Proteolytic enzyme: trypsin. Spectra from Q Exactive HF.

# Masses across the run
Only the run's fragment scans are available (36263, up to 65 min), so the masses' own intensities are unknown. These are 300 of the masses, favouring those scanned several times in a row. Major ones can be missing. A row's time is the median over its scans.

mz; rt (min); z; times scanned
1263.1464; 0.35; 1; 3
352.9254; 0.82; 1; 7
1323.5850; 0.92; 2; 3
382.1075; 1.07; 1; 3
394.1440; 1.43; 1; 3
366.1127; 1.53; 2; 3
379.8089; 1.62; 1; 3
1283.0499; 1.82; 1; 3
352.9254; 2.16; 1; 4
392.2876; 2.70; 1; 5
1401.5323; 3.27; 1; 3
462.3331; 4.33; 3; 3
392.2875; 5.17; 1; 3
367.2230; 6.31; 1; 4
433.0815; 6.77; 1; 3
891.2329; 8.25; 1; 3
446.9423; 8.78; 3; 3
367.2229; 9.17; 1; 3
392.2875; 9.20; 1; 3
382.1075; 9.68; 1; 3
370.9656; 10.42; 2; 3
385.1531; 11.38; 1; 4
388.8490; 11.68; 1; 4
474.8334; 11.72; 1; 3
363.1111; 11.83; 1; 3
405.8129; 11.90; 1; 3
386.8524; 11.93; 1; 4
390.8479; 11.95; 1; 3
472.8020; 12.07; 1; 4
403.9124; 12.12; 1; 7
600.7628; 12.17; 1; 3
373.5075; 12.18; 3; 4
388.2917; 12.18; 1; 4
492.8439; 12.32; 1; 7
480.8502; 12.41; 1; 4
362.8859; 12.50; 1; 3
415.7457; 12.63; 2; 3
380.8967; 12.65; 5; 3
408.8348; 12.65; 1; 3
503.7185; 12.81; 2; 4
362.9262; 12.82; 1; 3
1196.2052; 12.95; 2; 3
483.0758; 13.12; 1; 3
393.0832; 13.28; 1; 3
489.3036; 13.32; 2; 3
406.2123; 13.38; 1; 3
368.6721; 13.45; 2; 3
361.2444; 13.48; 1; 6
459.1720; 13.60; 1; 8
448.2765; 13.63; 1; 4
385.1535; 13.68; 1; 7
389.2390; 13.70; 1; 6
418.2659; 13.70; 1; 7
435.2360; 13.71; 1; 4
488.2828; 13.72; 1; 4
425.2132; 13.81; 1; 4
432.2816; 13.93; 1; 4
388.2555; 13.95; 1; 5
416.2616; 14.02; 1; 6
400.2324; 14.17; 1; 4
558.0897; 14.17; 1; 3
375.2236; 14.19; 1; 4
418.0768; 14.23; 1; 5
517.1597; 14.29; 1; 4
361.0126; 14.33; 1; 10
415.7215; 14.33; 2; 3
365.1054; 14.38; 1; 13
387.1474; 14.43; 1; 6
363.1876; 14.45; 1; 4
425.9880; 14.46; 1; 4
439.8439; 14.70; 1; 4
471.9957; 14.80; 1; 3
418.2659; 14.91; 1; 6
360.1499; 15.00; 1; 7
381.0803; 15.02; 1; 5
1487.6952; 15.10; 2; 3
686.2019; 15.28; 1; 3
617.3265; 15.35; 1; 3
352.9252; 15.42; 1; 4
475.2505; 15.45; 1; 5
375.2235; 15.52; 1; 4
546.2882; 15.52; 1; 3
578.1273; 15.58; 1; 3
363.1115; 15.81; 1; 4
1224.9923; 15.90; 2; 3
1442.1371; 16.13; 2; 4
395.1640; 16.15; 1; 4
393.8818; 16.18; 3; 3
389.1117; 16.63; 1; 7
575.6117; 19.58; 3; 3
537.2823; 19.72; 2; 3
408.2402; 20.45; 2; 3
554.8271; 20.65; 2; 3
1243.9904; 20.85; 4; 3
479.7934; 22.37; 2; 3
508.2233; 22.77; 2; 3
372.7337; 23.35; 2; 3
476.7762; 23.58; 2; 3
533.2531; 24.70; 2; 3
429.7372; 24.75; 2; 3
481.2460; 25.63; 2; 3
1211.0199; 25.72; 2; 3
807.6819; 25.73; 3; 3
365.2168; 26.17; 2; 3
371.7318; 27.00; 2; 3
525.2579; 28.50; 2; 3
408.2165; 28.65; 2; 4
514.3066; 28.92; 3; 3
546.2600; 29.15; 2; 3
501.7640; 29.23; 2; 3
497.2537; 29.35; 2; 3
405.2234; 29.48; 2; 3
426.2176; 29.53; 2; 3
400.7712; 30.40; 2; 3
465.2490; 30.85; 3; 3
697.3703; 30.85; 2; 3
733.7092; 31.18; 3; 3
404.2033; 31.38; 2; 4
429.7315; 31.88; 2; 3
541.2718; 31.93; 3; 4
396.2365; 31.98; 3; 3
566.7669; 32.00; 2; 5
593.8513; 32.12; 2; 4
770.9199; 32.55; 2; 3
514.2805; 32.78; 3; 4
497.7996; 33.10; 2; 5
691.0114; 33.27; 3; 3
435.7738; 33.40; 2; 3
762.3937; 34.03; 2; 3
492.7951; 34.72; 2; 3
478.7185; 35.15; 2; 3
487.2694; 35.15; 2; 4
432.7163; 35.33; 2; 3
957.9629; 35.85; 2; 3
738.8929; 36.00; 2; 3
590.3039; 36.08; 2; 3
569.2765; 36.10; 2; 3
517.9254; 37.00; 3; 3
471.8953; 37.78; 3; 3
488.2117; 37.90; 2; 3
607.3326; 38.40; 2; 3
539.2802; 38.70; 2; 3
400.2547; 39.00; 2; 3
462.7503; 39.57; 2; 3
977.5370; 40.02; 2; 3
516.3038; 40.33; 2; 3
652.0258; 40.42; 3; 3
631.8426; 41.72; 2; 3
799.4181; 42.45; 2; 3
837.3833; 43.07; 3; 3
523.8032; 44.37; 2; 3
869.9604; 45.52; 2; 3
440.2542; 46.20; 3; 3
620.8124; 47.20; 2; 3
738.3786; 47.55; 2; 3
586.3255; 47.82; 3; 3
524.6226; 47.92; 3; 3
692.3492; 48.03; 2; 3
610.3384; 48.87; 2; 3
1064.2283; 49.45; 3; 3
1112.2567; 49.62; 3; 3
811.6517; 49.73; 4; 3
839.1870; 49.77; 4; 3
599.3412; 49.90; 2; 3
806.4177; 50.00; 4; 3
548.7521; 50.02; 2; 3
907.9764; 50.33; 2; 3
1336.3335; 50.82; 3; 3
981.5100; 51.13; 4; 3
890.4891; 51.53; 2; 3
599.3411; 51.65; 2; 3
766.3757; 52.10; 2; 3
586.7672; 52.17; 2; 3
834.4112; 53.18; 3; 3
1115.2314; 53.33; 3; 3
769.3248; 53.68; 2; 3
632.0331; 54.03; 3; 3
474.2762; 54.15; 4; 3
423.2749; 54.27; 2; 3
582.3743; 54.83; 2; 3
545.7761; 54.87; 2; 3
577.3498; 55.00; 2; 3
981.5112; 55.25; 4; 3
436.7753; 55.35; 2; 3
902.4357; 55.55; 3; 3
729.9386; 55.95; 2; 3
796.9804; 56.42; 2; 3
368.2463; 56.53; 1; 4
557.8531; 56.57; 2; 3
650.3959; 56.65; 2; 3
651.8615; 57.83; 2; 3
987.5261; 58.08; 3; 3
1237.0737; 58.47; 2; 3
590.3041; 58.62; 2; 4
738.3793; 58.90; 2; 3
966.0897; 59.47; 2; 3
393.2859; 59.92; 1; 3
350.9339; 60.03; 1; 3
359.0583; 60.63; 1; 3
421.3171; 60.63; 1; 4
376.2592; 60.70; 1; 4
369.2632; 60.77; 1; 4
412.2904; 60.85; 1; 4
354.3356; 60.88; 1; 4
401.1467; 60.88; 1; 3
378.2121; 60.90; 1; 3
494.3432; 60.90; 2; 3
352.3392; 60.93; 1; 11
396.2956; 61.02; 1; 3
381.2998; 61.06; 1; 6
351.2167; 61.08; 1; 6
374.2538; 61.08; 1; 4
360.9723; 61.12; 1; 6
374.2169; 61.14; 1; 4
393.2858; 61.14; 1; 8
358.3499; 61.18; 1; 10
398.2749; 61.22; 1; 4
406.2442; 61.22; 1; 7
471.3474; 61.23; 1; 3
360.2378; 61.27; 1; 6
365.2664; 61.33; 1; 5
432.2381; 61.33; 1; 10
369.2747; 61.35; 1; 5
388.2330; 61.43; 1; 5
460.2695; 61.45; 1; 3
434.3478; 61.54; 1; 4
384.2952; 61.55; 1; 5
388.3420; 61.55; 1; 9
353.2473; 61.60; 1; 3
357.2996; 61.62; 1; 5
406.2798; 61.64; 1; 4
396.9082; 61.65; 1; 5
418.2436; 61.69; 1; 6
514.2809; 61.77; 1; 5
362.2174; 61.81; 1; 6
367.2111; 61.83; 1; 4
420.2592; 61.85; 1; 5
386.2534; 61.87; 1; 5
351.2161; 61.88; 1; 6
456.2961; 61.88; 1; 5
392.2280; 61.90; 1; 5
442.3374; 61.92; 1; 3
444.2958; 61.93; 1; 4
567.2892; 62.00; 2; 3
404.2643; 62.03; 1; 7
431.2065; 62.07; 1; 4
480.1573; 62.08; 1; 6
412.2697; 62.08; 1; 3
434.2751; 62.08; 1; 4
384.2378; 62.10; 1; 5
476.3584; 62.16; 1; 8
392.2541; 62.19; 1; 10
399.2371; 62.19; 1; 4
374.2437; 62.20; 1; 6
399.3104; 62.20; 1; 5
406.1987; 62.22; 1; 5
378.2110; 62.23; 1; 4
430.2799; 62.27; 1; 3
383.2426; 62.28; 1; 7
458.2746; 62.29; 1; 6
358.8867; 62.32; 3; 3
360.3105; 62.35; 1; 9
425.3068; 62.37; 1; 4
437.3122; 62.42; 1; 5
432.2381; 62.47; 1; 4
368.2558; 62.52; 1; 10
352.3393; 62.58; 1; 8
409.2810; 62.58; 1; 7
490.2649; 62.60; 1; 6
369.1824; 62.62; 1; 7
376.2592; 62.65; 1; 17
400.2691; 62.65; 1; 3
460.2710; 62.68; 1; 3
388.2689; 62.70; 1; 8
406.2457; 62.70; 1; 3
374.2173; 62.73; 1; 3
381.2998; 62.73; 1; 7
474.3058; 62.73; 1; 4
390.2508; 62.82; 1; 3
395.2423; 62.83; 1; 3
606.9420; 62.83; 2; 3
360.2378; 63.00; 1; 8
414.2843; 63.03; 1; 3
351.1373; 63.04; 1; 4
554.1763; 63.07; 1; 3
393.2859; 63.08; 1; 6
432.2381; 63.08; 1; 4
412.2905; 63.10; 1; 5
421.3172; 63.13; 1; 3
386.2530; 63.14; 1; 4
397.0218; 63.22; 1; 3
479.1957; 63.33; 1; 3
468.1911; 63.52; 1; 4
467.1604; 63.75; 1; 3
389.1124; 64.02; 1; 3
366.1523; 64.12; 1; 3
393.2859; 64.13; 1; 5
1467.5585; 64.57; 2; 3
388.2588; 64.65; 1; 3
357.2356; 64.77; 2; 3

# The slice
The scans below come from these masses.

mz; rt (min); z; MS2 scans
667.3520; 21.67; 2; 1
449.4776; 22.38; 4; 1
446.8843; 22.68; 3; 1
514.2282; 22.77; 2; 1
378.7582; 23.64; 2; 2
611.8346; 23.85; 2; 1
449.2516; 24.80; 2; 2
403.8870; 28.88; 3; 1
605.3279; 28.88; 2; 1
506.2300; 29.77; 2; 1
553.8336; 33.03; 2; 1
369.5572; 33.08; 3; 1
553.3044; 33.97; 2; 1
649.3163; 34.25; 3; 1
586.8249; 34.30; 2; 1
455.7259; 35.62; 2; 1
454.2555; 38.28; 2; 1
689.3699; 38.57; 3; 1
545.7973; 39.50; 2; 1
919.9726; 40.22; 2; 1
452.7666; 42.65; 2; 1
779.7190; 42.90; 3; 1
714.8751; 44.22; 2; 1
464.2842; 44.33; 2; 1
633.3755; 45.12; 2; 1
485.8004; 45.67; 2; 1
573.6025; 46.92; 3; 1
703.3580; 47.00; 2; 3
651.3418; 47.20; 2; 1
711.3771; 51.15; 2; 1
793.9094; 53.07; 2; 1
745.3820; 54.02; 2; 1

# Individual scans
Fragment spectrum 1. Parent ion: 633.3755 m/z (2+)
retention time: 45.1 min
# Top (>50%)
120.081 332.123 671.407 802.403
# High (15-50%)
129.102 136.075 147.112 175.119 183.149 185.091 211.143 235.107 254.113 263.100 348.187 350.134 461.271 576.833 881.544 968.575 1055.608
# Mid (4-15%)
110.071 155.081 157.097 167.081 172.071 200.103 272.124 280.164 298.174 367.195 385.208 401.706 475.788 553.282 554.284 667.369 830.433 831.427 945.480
Possible peptides: {"LPSSPLPIIGSGK": "99%"}
Peak identities: [(147.112, "y1 +K"), (348.187, "y4 +GSG"), (461.271, "y5 +I"), (671.407, "y7 +PI"), (881.544, "y9 +PL"), (968.575, "y10 +S"), (1055.608, "y11 +S"), (576.833, "y12²⁺ +P"), (211.143, "b2 +LP"), (298.174, "b3 +S"), (385.208, "b4 +S"), (129.102, "y1-H2O"), (475.788, "y10-H2O²⁺"), (280.164, "b3-H2O"), (367.195, "b4-H2O"), (183.149, "a2"), (254.113, "int(PSS-H2O)"), (272.124, "int(PSS)")]

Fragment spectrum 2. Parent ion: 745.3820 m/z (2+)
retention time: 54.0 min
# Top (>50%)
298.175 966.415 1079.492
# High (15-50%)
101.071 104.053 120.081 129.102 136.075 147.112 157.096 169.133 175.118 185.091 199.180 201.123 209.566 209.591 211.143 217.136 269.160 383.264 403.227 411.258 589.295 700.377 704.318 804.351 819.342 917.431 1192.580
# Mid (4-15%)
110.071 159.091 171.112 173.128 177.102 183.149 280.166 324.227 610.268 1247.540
Possible peptides: {"SPLIIFDDADLDR": "99%"}
Peak identities: [(175.118, "y1 +R"), (403.227, "y3 +LD"), (589.295, "y5 +AD"), (704.318, "y6 +D"), (819.342, "y7 +D"), (966.415, "y8 +F"), (1079.492, "y9 +I"), (1192.580, "y10 +I"), (185.091, "b2 +SP"), (298.175, "b3 +L"), (411.258, "b4 +I"), (280.166, "b3-H2O"), (157.096, "a2"), (383.264, "a4"), (183.149, "int(PL-CO)"), (211.143, "int(PL)"), (324.227, "int(PLI)"), (120.081, "Imm-F")]

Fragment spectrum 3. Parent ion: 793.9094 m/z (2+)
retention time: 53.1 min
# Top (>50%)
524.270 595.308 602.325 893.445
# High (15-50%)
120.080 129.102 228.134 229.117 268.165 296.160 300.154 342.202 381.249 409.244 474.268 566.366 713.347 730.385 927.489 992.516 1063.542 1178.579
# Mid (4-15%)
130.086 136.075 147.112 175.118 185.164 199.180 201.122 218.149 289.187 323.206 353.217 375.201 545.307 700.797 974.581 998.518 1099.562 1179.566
Possible peptides: {"(-17.03)-QAIIDAVYQGAGQAAK": "99%"}
Peak identities: [(147.112, "y1 +K"), (218.149, "y2 +A"), (289.187, "y3 +A"), (474.268, "y5 +GQ"), (545.307, "y6 +A"), (602.325, "y7 +G"), (730.385, "y8 +Q"), (893.445, "y9 +Y"), (992.516, "y10 +V"), (1063.542, "y11 +A"), (1178.579, "y12 +D"), (296.160, "b3 +(-17.03)-QAI"), (409.244, "b4 +I"), (524.270, "b5 +D"), (595.308, "b6 +A"), (129.102, "y1-H2O"), (130.086, "y1-NH3"), (201.122, "y2-NH3"), (268.165, "a3"), (381.249, "a4"), (229.117, "int(ID)"), (300.154, "int(IDA)"), (342.202, "int(IID)"), (136.075, "Imm-Y")]

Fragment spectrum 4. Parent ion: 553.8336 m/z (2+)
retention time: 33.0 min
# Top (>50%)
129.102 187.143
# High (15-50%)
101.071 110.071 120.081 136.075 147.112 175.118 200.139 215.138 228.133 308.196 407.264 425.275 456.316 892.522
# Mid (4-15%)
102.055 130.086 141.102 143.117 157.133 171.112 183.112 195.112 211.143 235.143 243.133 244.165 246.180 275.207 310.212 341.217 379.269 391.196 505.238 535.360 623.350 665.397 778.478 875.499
Possible peptides: {"TLNLNYIKK": "99%"}
Peak identities: [(147.112, "y1 +K"), (275.207, "y2 +K"), (665.397, "y5 +NYI"), (778.478, "y6 +L"), (892.522, "y7 +N"), (215.138, "b2 +TL"), (129.102, "y1-H2O"), (130.086, "y1-NH3"), (875.499, "y7-NH3"), (187.143, "a2"), (341.217, "int(LNL)"), (391.196, "int(LNY)"), (505.238, "int(NLNY)"), (136.075, "Imm-Y")]

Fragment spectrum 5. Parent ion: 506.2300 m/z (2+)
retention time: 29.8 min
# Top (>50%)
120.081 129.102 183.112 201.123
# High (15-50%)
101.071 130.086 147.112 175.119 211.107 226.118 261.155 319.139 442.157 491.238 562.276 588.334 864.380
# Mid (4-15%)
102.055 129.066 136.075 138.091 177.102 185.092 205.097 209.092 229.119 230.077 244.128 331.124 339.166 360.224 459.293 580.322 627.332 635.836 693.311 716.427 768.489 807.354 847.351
Possible peptides: {"FGNMAGQMR": "99%"}
Peak identities: [(175.119, "y1 +R"), (491.238, "y4 +GQM"), (562.276, "y5 +A"), (693.311, "y6 +M"), (807.354, "y7 +N"), (864.380, "y8 +G"), (205.097, "b2 +FG"), (319.139, "b3 +N"), (847.351, "y8-NH3"), (177.102, "a2"), (101.071, "Imm-Q"), (120.081, "Imm-F")]
Probably co-isolated: EVQTNDLKEVVNK [z=3] - y1 147.112, b2 229.119, y2 261.155, y3 360.224, y4 459.293, y5 588.334, y6 716.427

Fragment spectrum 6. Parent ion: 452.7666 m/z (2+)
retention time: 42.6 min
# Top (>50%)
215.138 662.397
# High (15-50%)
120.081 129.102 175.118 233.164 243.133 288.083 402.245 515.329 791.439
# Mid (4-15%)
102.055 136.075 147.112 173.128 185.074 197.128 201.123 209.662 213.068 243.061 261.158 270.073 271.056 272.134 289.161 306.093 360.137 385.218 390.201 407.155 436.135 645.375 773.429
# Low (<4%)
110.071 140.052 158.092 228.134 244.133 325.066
Possible peptides: {"LEFIINR": "95%"}
Peak identities: [(175.118, "y1 +R"), (289.161, "y2 +N"), (402.245, "y3 +I"), (515.329, "y4 +I"), (662.397, "y5 +F"), (791.439, "y6 +E"), (243.133, "b2 +LE"), (390.201, "b3 +F"), (158.092, "y1-NH3"), (272.134, "y2-NH3"), (385.218, "y3-NH3"), (645.375, "y5-NH3"), (773.429, "y6-H2O"), (215.138, "a2"), (228.134, "int(IN)"), (233.164, "int(FI-CO)"), (261.158, "int(FI)"), (102.055, "Imm-E"), (120.081, "Imm-F")]

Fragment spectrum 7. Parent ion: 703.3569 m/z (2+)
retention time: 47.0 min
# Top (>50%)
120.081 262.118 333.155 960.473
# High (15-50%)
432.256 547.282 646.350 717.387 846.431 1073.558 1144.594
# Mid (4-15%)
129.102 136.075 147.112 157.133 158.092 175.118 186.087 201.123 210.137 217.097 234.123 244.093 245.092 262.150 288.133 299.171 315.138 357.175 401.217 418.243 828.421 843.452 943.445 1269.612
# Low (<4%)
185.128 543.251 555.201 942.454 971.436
Possible peptides: no peptide assigned

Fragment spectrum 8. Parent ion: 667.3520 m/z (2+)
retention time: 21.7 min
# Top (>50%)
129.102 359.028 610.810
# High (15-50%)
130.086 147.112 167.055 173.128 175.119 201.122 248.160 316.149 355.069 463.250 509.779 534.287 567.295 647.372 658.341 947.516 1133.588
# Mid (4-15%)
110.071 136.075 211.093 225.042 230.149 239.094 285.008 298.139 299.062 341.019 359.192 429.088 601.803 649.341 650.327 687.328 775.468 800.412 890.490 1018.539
Possible peptides: {"LSDAGDKIASQTK": "99%"}
Peak identities: [(147.112, "y1 +K"), (248.160, "y2 +T"), (463.250, "y4 +SQ"), (534.287, "y5 +A"), (647.372, "y6 +I"), (775.468, "y7 +K"), (890.490, "y8 +D"), (947.516, "y9 +G"), (1018.539, "y10 +A"), (509.779, "y10²⁺"), (1133.588, "y11 +D"), (567.295, "y11²⁺"), (610.810, "y12²⁺ +S"), (201.122, "b2 +LS"), (316.149, "b3 +D"), (687.328, "b7"), (800.412, "b8 +I"), (129.102, "y1-H2O"), (130.086, "y1-NH3"), (230.149, "y2-H2O"), (359.192, "y3-NH3"), (601.803, "y12-H2O²⁺"), (298.139, "b3-H2O"), (173.128, "a2"), (658.341, "parent-H2O²⁺")]

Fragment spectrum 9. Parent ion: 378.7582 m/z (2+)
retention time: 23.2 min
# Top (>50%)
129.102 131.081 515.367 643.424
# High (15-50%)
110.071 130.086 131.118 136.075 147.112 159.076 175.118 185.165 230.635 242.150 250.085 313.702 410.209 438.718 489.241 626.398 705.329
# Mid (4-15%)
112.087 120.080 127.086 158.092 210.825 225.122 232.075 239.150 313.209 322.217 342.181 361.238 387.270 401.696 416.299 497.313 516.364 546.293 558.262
Possible peptides: {"LAGKVLR": "65%", "IGGIKLR": "25%"}
Peak identities for the first candidate: [(175.118, "y1 +R"), (387.270, "y3 +VL"), (515.367, "y4 +K"), (643.424, "y6 +AG"), (322.217, "y6²⁺"), (242.150, "b3 +LAG"), (158.092, "y1-NH3"), (626.398, "y6-NH3"), (313.702, "y6-NH3²⁺"), (112.087, "Imm-R-NH3")]

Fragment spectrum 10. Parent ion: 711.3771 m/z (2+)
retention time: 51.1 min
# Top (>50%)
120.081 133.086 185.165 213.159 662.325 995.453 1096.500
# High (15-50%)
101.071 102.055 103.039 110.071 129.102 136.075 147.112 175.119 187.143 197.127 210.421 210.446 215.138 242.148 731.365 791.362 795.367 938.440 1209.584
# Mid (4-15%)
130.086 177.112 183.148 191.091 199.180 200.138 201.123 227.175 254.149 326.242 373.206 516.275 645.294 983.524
Possible peptides: {"VLITGFEPFGGER": "99%"}
Peak identities: [(175.119, "y1 +R"), (662.325, "y6"), (791.362, "y7 +E"), (938.440, "y8 +F"), (995.453, "y9 +G"), (1096.500, "y10 +T"), (1209.584, "y11 +I"), (213.159, "b2 +VL"), (326.242, "b3 +I"), (645.294, "y6-NH3"), (185.165, "a2"), (187.143, "int(IT-CO)"), (197.127, "int(IT-H2O)"), (199.180, "int(LI-CO)"), (215.138, "int(IT)"), (227.175, "int(LI)"), (102.055, "Imm-E"), (120.081, "Imm-F")]

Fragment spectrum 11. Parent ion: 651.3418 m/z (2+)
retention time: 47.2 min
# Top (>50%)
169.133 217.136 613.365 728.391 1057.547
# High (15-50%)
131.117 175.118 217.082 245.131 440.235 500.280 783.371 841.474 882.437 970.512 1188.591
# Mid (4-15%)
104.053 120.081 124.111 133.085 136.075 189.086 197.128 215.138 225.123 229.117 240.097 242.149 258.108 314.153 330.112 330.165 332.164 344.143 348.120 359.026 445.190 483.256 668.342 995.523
Possible peptides: {"IMSEIDIPLDR": "99%"}
Peak identities: [(175.118, "y1 +R"), (500.280, "y4 +PLD"), (613.365, "y5 +I"), (728.391, "y6 +D"), (841.474, "y7 +I"), (970.512, "y8 +E"), (1057.547, "y9 +S"), (1188.591, "y10 +M"), (245.131, "b2 +IM"), (332.164, "b3 +S"), (483.256, "y4-NH3"), (314.153, "b3-H2O"), (217.136, "a2"), (189.086, "int(SE-CO)"), (217.082, "int(SE)"), (229.117, "int(ID)"), (330.112, "int(MSE-H2O)"), (330.165, "int(SEI)"), (348.120, "int(MSE)"), (445.190, "int(SEID)"), (104.053, "Imm-M")]
Probably co-isolated: LQQELDDLLVDLDHQR [z=3] - b2 242.149, y3 440.235, y5 668.342, y6 783.371, y7 882.437, y8 995.523

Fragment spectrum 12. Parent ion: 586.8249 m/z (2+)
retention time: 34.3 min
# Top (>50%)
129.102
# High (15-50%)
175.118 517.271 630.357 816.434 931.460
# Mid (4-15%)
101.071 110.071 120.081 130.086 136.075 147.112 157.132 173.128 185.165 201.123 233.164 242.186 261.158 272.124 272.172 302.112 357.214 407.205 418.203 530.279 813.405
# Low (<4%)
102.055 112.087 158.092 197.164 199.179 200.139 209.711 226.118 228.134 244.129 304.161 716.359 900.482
Possible peptides: {"IKDWILDNR": "99%"}
Peak identities: [(175.118, "y1 +R"), (517.271, "y4 +LDN"), (630.357, "y5 +I"), (816.434, "y6 +W"), (931.460, "y7 +D"), (530.279, "y8²⁺ +K"), (242.186, "b2 +IK"), (357.214, "b3 +D"), (158.092, "y1-NH3"), (112.087, "Imm-R-NH3")]

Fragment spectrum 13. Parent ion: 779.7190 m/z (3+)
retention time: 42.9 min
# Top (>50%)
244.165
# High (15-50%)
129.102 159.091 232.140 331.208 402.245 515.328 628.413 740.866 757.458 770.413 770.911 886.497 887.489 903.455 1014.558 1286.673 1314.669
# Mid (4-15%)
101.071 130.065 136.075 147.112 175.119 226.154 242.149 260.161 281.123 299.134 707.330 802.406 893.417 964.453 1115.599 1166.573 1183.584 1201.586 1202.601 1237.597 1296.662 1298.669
Possible peptides: {"KAQESYWAGNSTQEELLAVGR": "99%"}
Peak identities: [(175.119, "y1 +R"), (232.140, "y2 +G"), (331.208, "y3 +V"), (402.245, "y4 +A"), (515.328, "y5 +L"), (628.413, "y6 +L"), (757.458, "y7 +E"), (886.497, "y8 +E"), (1014.558, "y9 +Q"), (1115.599, "y10 +T"), (707.330, "b6"), (893.417, "b7 +W"), (964.453, "b8 +A"), (1298.669, "y12-H2O"), (101.071, "Imm-Q"), (136.075, "Imm-Y"), (159.091, "Imm-W")]

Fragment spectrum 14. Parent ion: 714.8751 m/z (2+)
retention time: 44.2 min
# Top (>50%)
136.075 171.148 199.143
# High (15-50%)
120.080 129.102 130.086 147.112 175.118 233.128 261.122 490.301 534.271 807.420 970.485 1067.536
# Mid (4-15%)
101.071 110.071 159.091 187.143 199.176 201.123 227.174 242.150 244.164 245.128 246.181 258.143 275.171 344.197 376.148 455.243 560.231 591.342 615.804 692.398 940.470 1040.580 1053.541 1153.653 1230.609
Possible peptides: {"VVYPYDTTPFVK": "99%"}
Peak identities: [(147.112, "y1 +K"), (246.181, "y2 +V"), (490.301, "y4 +PF"), (591.342, "y5 +T"), (692.398, "y6 +T"), (807.420, "y7 +D"), (970.485, "y8 +Y"), (1067.536, "y9 +P"), (534.271, "y9²⁺"), (1230.609, "y10 +Y"), (615.804, "y10²⁺"), (199.143, "b2 +VV"), (129.102, "y1-H2O"), (130.086, "y1-NH3"), (344.197, "b3-H2O"), (171.148, "a2"), (233.128, "int(YP-CO)"), (245.128, "int(PF)"), (261.122, "int(YP)"), (376.148, "int(PYD)"), (120.080, "Imm-F"), (136.075, "Imm-Y")]

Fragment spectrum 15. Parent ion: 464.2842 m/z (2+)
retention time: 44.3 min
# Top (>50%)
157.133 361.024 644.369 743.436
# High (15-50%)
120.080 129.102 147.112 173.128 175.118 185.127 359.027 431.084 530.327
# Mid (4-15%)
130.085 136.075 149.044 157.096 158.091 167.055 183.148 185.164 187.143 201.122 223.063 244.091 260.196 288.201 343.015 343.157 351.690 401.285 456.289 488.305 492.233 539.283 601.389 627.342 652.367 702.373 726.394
Possible peptides: {"ALVNELLR": "99%"}
Peak identities: [(175.118, "y1 +R"), (288.201, "y2 +L"), (401.285, "y3 +L"), (530.327, "y4 +E"), (644.369, "y5 +N"), (743.436, "y6 +V"), (185.127, "b2 +AL"), (158.091, "y1-NH3"), (627.342, "y5-NH3"), (157.133, "a2"), (244.091, "int(NE)"), (343.157, "int(VNE)")]

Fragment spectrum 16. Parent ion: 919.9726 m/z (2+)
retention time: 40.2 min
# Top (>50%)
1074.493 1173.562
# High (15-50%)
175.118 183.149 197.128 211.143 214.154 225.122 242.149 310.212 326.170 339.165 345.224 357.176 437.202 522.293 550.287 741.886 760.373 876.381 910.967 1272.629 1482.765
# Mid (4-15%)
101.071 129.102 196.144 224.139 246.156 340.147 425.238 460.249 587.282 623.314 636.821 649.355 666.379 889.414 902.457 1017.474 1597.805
Possible peptides: {"QLDPLVVGQEHYDVAR": "99%"}
Peak identities: [(175.118, "y1 +R"), (246.156, "y2 +A"), (345.224, "y3 +V"), (460.249, "y4 +D"), (623.314, "y5 +Y"), (760.373, "y6 +H"), (889.414, "y7 +E"), (1017.474, "y8 +Q"), (1074.493, "y9 +G"), (1173.562, "y10 +V"), (587.282, "y10²⁺"), (1272.629, "y11 +V"), (636.821, "y11²⁺"), (1482.765, "y13 +PL"), (741.886, "y13²⁺"), (1597.805, "y14 +D"), (242.149, "b2 +QL"), (357.176, "b3 +D"), (666.379, "b6 +PLV"), (224.139, "b2-H2O"), (225.122, "b2-NH3"), (339.165, "b3-H2O"), (340.147, "b3-NH3"), (437.202, "b4-NH3"), (550.287, "b5-NH3"), (649.355, "b6-NH3"), (101.071, "a1"), (214.154, "a2"), (910.967, "parent-H2O²⁺"), (183.149, "int(PL-CO)"), (211.143, "int(PL)"), (310.212, "int(PLV)"), (326.170, "int(LDP)"), (425.238, "int(DPLV)")]

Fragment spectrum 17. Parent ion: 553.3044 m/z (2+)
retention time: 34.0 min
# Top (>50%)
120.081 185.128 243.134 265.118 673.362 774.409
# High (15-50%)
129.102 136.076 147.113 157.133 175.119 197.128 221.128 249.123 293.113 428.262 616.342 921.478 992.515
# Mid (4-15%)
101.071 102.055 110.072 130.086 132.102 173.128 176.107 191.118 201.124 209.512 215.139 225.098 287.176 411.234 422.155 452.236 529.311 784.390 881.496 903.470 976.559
Possible peptides: {"IAFTGSTPVGR": "99%"}
Peak identities: [(175.119, "y1 +R"), (428.262, "y4 +PVG"), (529.311, "y5 +T"), (616.342, "y6 +S"), (673.362, "y7 +G"), (774.409, "y8 +T"), (921.478, "y9 +F"), (992.515, "y10 +A"), (185.128, "b2 +IA"), (411.234, "y4-NH3"), (903.470, "y9-H2O"), (452.236, "y9-H2O²⁺"), (157.133, "a2"), (197.128, "int(PV)"), (221.128, "int(FT-CO)"), (249.123, "int(FT)"), (120.081, "Imm-F")]

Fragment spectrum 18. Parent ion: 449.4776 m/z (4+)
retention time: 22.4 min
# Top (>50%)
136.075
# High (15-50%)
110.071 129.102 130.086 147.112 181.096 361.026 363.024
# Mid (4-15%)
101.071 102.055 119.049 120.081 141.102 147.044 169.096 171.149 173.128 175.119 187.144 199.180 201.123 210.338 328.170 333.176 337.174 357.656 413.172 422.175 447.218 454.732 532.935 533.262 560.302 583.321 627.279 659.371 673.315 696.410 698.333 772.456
Possible peptides: {"YQGGHNAGHTLVINGEK": "90%"}
Peak identities: [(147.112, "y1 +K"), (333.176, "y3 +GE"), (447.218, "y4 +N"), (560.302, "y5 +I"), (659.371, "y6 +V"), (772.456, "y7 +L"), (129.102, "y1-H2O"), (130.086, "y1-NH3"), (101.071, "Imm-Q"), (102.055, "Imm-E"), (110.071, "Imm-H"), (136.075, "Imm-Y")]

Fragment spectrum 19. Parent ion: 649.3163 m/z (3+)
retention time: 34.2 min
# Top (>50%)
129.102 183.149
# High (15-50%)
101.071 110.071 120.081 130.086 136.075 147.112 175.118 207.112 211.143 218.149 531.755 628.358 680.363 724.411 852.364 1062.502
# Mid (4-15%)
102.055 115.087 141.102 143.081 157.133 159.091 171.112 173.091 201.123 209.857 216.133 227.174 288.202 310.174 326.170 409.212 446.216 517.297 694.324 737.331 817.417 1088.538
Possible peptides: no confident match

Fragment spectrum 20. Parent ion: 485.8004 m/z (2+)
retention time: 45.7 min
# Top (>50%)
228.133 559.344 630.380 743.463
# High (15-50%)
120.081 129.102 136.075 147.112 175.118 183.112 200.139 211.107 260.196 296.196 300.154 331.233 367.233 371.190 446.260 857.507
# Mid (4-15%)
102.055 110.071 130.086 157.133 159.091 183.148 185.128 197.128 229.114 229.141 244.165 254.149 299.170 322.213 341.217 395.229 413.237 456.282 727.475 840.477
Possible peptides: {"LNLALDALK": "99%"}
Peak identities: [(147.112, "y1 +K"), (260.196, "y2 +L"), (331.233, "y3 +A"), (446.260, "y4 +D"), (559.344, "y5 +L"), (630.380, "y6 +A"), (743.463, "y7 +L"), (857.507, "y8 +N"), (228.133, "b2 +LN"), (341.217, "b3 +L"), (129.102, "y1-H2O"), (130.086, "y1-NH3"), (840.477, "y8-NH3"), (211.107, "b2-NH3"), (395.229, "b4-NH3"), (200.139, "a2"), (157.133, "int(LA-CO)"), (185.128, "int(LA)"), (299.170, "int(NLA)"), (300.154, "int(ALD)"), (371.190, "int(ALDA)"), (413.237, "int(LALD)")]

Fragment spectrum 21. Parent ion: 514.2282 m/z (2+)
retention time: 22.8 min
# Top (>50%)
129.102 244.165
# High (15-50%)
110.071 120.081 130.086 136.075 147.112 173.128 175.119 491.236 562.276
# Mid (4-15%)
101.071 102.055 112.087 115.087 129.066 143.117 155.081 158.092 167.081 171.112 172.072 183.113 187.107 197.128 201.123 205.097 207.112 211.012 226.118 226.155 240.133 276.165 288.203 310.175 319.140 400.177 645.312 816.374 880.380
Compared with scan 5, this peptide measures about 16.00 Da heavier. Shared peaks include scan 5's b2, b3, y1, y4 and y5. Shifted by that mass: that scan's y8 to 880.380.
Possible peptides: {"FGNM(+15.99)AGQMR": "99%"}
Peak identities: [(175.119, "y1 +R"), (491.236, "y4 +GQM"), (562.276, "y5 +A"), (880.380, "y8 +GNM(+15.99)"), (205.097, "b2 +FG"), (319.140, "b3 +N"), (158.092, "y1-NH3"), (645.312, "y6-CH4SO"), (816.374, "y8-CH4SO"), (101.071, "Imm-Q"), (112.087, "Imm-R-NH3"), (120.081, "Imm-F")]

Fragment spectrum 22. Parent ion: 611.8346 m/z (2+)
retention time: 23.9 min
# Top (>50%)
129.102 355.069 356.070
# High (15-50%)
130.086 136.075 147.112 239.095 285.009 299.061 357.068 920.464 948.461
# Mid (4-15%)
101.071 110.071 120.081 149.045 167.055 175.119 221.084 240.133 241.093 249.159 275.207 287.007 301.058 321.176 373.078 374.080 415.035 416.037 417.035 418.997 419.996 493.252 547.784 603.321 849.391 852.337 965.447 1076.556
Possible peptides: {"FLRDEMGVKK": "90%"}
Peak identities: [(147.112, "y1 +K"), (275.207, "y2 +K"), (849.391, "b7"), (948.461, "b8 +V"), (1076.556, "b9 +K"), (129.102, "y1-H2O"), (130.086, "y1-NH3"), (920.464, "a8"), (603.321, "parent-NH3²⁺"), (120.081, "Imm-F")]

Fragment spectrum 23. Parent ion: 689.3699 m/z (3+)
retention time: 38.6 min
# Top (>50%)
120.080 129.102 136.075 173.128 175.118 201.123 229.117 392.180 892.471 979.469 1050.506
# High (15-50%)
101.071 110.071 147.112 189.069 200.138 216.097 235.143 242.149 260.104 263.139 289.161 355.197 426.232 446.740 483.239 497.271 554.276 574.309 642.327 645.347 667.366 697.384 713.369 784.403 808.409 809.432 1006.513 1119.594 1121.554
Possible peptides: {"VEYVLQSQINPQLAGHGGR": "90%"}
Peak identities: [(175.118, "y1 +R"), (289.161, "y3 +GG"), (483.239, "y5 +GH"), (554.276, "y6 +A"), (667.366, "y7 +L"), (892.471, "y9 +PQ"), (446.740, "y9²⁺"), (1006.513, "y10 +N"), (1119.594, "y11 +I"), (229.117, "b2 +VE"), (392.180, "b3 +Y"), (201.123, "a2"), (216.097, "int(QS)"), (235.143, "int(YV-CO)"), (242.149, "int(LQ)"), (263.139, "int(YV)"), (101.071, "Imm-Q"), (110.071, "Imm-H"), (136.075, "Imm-Y")]

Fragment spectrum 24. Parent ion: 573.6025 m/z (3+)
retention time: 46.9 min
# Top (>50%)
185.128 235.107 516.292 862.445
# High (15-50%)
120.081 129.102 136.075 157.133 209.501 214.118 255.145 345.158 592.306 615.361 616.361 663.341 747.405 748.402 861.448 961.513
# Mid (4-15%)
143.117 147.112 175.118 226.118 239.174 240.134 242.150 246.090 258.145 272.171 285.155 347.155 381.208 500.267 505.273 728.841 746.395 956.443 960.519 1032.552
Possible peptides: {"DFGSVEKFQEEFEK": "60%"}
Peak identities: [(147.112, "y1 +K"), (956.443, "y7"), (728.841, "y12²⁺"), (129.102, "y1-H2O"), (258.145, "y2-H2O"), (235.107, "a2"), (120.081, "Imm-F")]

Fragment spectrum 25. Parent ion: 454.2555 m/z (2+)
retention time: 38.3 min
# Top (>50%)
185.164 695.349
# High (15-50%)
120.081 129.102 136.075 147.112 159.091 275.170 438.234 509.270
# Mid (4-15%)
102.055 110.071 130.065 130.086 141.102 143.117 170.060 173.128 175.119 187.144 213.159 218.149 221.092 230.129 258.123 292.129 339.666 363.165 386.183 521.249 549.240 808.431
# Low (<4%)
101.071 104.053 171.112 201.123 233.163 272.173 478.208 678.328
Possible peptides: {"VIWAYGAK": "99%"}
Peak identities: [(147.112, "y1 +K"), (218.149, "y2 +A"), (275.170, "y3 +G"), (438.234, "y4 +Y"), (509.270, "y5 +A"), (695.349, "y6 +W"), (808.431, "y7 +I"), (213.159, "b2 +VI"), (129.102, "y1-H2O"), (130.086, "y1-NH3"), (201.123, "y2-NH3"), (678.328, "y6-NH3"), (339.666, "y6-NH3²⁺"), (185.164, "a2"), (221.092, "int(YG)"), (230.129, "int(WA-CO)"), (258.123, "int(WA)"), (292.129, "int(AYG)"), (363.165, "int(AYGA)"), (478.208, "int(WAYG)"), (136.075, "Imm-Y"), (159.091, "Imm-W")]

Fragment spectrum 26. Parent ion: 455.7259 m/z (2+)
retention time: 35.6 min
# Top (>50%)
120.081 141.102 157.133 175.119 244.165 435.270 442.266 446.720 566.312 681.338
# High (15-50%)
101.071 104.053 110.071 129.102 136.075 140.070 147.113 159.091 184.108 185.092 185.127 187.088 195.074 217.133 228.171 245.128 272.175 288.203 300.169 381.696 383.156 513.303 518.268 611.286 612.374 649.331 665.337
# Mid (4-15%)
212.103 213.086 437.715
Possible peptides: {"QTDMFIR": "99%"}
Peak identities: [(175.119, "y1 +R"), (288.203, "y2 +I"), (435.270, "y3 +F"), (566.312, "y4 +M"), (681.338, "y5 +D"), (212.103, "b2-H2O"), (213.086, "b2-NH3"), (101.071, "a1"), (446.720, "parent-H2O²⁺"), (104.053, "Imm-M"), (120.081, "Imm-F")]

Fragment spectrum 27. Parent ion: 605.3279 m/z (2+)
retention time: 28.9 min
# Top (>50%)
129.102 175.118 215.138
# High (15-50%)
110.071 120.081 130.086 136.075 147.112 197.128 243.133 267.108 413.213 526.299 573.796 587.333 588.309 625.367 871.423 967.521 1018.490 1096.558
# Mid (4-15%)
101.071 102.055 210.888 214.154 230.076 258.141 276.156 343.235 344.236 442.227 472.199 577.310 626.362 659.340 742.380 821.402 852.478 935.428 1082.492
Possible peptides: {"IEDNIVIHEK": "99%"}
Peak identities: [(147.112, "y1 +K"), (276.156, "y2 +E"), (413.213, "y3 +H"), (526.299, "y4 +I"), (625.367, "y5 +V"), (852.478, "y7 +NI"), (967.521, "y8 +D"), (1096.558, "y9 +E"), (243.133, "b2 +IE"), (472.199, "b4 +DN"), (129.102, "y1-H2O"), (130.086, "y1-NH3"), (258.141, "y2-H2O"), (215.138, "a2"), (230.076, "int(DN)"), (267.108, "int(HE)"), (442.227, "int(DNIV)"), (102.055, "Imm-E"), (110.071, "Imm-H")]

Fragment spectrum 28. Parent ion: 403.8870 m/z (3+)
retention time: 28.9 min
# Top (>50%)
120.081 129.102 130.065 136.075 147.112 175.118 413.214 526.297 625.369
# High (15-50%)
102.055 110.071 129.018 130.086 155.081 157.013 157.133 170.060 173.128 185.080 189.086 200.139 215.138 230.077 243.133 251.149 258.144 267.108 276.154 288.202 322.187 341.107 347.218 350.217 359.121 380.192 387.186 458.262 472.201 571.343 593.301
The same neutral mass as scan 27, at another charge and at about the same time. Shared peaks include that scan's b2, b4, y1, y2, y3, y4 and y5.
Possible peptides: {"IEDNIVIHEK": "99%"}
Peak identities: [(147.112, "y1 +K"), (276.154, "y2 +E"), (413.214, "y3 +H"), (526.297, "y4 +I"), (625.369, "y5 +V"), (243.133, "b2 +IE"), (472.201, "b4 +DN"), (129.102, "y1-H2O"), (130.086, "y1-NH3"), (258.144, "y2-H2O"), (215.138, "a2"), (341.107, "int(EDN-H2O)"), (350.217, "int(VIH)"), (359.121, "int(EDN)"), (380.192, "int(IHE)"), (102.055, "Imm-E"), (110.071, "Imm-H")]

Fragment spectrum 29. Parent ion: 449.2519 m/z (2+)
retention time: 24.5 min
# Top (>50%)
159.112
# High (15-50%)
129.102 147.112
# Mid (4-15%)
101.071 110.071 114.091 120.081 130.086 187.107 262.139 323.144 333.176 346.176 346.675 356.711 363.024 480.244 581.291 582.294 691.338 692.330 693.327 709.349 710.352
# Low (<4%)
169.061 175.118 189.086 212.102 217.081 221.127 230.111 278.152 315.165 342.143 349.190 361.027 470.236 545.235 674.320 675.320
Possible peptides: {"GQHLIAMK": "99%"}
Peak identities: [(147.112, "y1 +K"), (278.152, "y2 +M"), (349.190, "y3 +A"), (356.711, "y6²⁺ +HLI"), (323.144, "b3 +GQH"), (129.102, "y1-H2O"), (130.086, "y1-NH3"), (169.061, "b2-NH3"), (101.071, "Imm-Q"), (110.071, "Imm-H")]

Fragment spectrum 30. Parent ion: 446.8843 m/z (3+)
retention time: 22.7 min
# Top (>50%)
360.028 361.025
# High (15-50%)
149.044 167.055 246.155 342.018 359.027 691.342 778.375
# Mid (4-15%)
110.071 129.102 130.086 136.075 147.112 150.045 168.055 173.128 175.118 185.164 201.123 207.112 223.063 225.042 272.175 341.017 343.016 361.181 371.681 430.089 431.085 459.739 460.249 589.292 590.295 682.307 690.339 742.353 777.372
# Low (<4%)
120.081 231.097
Possible peptides: {"YADAPAMHVAHR": "60%"}
Peak identities: [(175.118, "y1 +R"), (459.739, "y8²⁺"), (207.112, "a2"), (110.071, "Imm-H"), (136.075, "Imm-Y")]
Probably co-isolated: ISTEVDAR [z=2] - b2 201.123, y2 246.155, y3 361.181, y4 460.249, y5 589.292, y6 690.339, y7 777.372

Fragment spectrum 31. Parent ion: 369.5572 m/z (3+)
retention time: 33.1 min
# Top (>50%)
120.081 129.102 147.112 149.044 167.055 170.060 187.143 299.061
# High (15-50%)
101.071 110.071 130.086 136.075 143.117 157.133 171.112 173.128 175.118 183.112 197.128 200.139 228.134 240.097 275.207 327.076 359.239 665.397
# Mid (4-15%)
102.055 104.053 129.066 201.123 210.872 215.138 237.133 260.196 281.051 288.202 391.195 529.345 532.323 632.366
Same neutral mass as scan 4, in a different charge state and at about the same time. Recurring here: scan 4's b2, y1, y2 and y5.
Possible peptides: {"TLNLNYIKK": "99%"}
Peak identities: [(147.112, "y1 +K"), (275.207, "y2 +K"), (665.397, "y5 +NYI"), (215.138, "b2 +TL"), (129.102, "y1-H2O"), (130.086, "y1-NH3"), (197.128, "b2-H2O"), (187.143, "a2"), (391.195, "int(LNY)"), (136.075, "Imm-Y")]

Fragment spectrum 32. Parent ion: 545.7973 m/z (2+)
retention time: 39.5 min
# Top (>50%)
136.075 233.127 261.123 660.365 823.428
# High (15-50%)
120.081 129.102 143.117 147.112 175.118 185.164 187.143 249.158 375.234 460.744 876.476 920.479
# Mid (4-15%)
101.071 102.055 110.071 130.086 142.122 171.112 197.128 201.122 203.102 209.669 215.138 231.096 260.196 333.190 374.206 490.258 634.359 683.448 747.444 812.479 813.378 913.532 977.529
Possible peptides: {"VAPYLGDLSR": "99%"}
Peak identities: [(175.118, "y1 +R"), (375.234, "y3 +LS"), (490.258, "y4 +D"), (660.365, "y6 +LG"), (823.428, "y7 +Y"), (920.479, "y8 +P"), (460.744, "y8²⁺"), (171.112, "b2 +VA"), (143.117, "a2"), (201.122, "int(LS)"), (233.127, "int(PY-CO)"), (261.123, "int(PY)"), (374.206, "int(PYL)"), (136.075, "Imm-Y")]

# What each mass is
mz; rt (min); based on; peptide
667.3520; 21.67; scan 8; LSDAGDKIASQTK
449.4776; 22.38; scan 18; YQGGHNAGHTLVINGEK
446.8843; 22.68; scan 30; YADAPAMHVAHR (uncertain)
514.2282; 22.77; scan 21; FGNM(+15.99)AGQMR
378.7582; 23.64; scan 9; LAGKVLR (uncertain)
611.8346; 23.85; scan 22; FLRDEMGVKK
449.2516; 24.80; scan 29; GQHLIAMK
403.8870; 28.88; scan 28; IEDNIVIHEK
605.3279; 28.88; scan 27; IEDNIVIHEK
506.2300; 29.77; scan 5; FGNMAGQMR
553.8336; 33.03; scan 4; TLNLNYIKK
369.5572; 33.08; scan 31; TLNLNYIKK
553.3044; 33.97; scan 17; IAFTGSTPVGR
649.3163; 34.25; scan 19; not assigned
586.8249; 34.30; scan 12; IKDWILDNR
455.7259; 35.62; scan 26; QTDMFIR
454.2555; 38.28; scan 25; VIWAYGAK
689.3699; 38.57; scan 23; VEYVLQSQINPQLAGHGGR
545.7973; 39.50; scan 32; VAPYLGDLSR
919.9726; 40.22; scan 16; QLDPLVVGQEHYDVAR
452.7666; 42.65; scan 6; LEFIINR
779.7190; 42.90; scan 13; KAQESYWAGNSTQEELLAVGR
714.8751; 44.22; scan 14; VVYPYDTTPFVK
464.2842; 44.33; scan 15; ALVNELLR
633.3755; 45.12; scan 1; LPSSPLPIIGSGK
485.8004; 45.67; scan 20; LNLALDALK
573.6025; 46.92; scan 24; DFGSVEKFQEEFEK (uncertain)
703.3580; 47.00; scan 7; not assigned
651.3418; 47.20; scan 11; IMSEIDIPLDR
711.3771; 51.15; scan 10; VLITGFEPFGGER
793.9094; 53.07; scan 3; (-17.03)-QAIIDAVYQGAGQAAK
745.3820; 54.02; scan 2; SPLIIFDDADLDR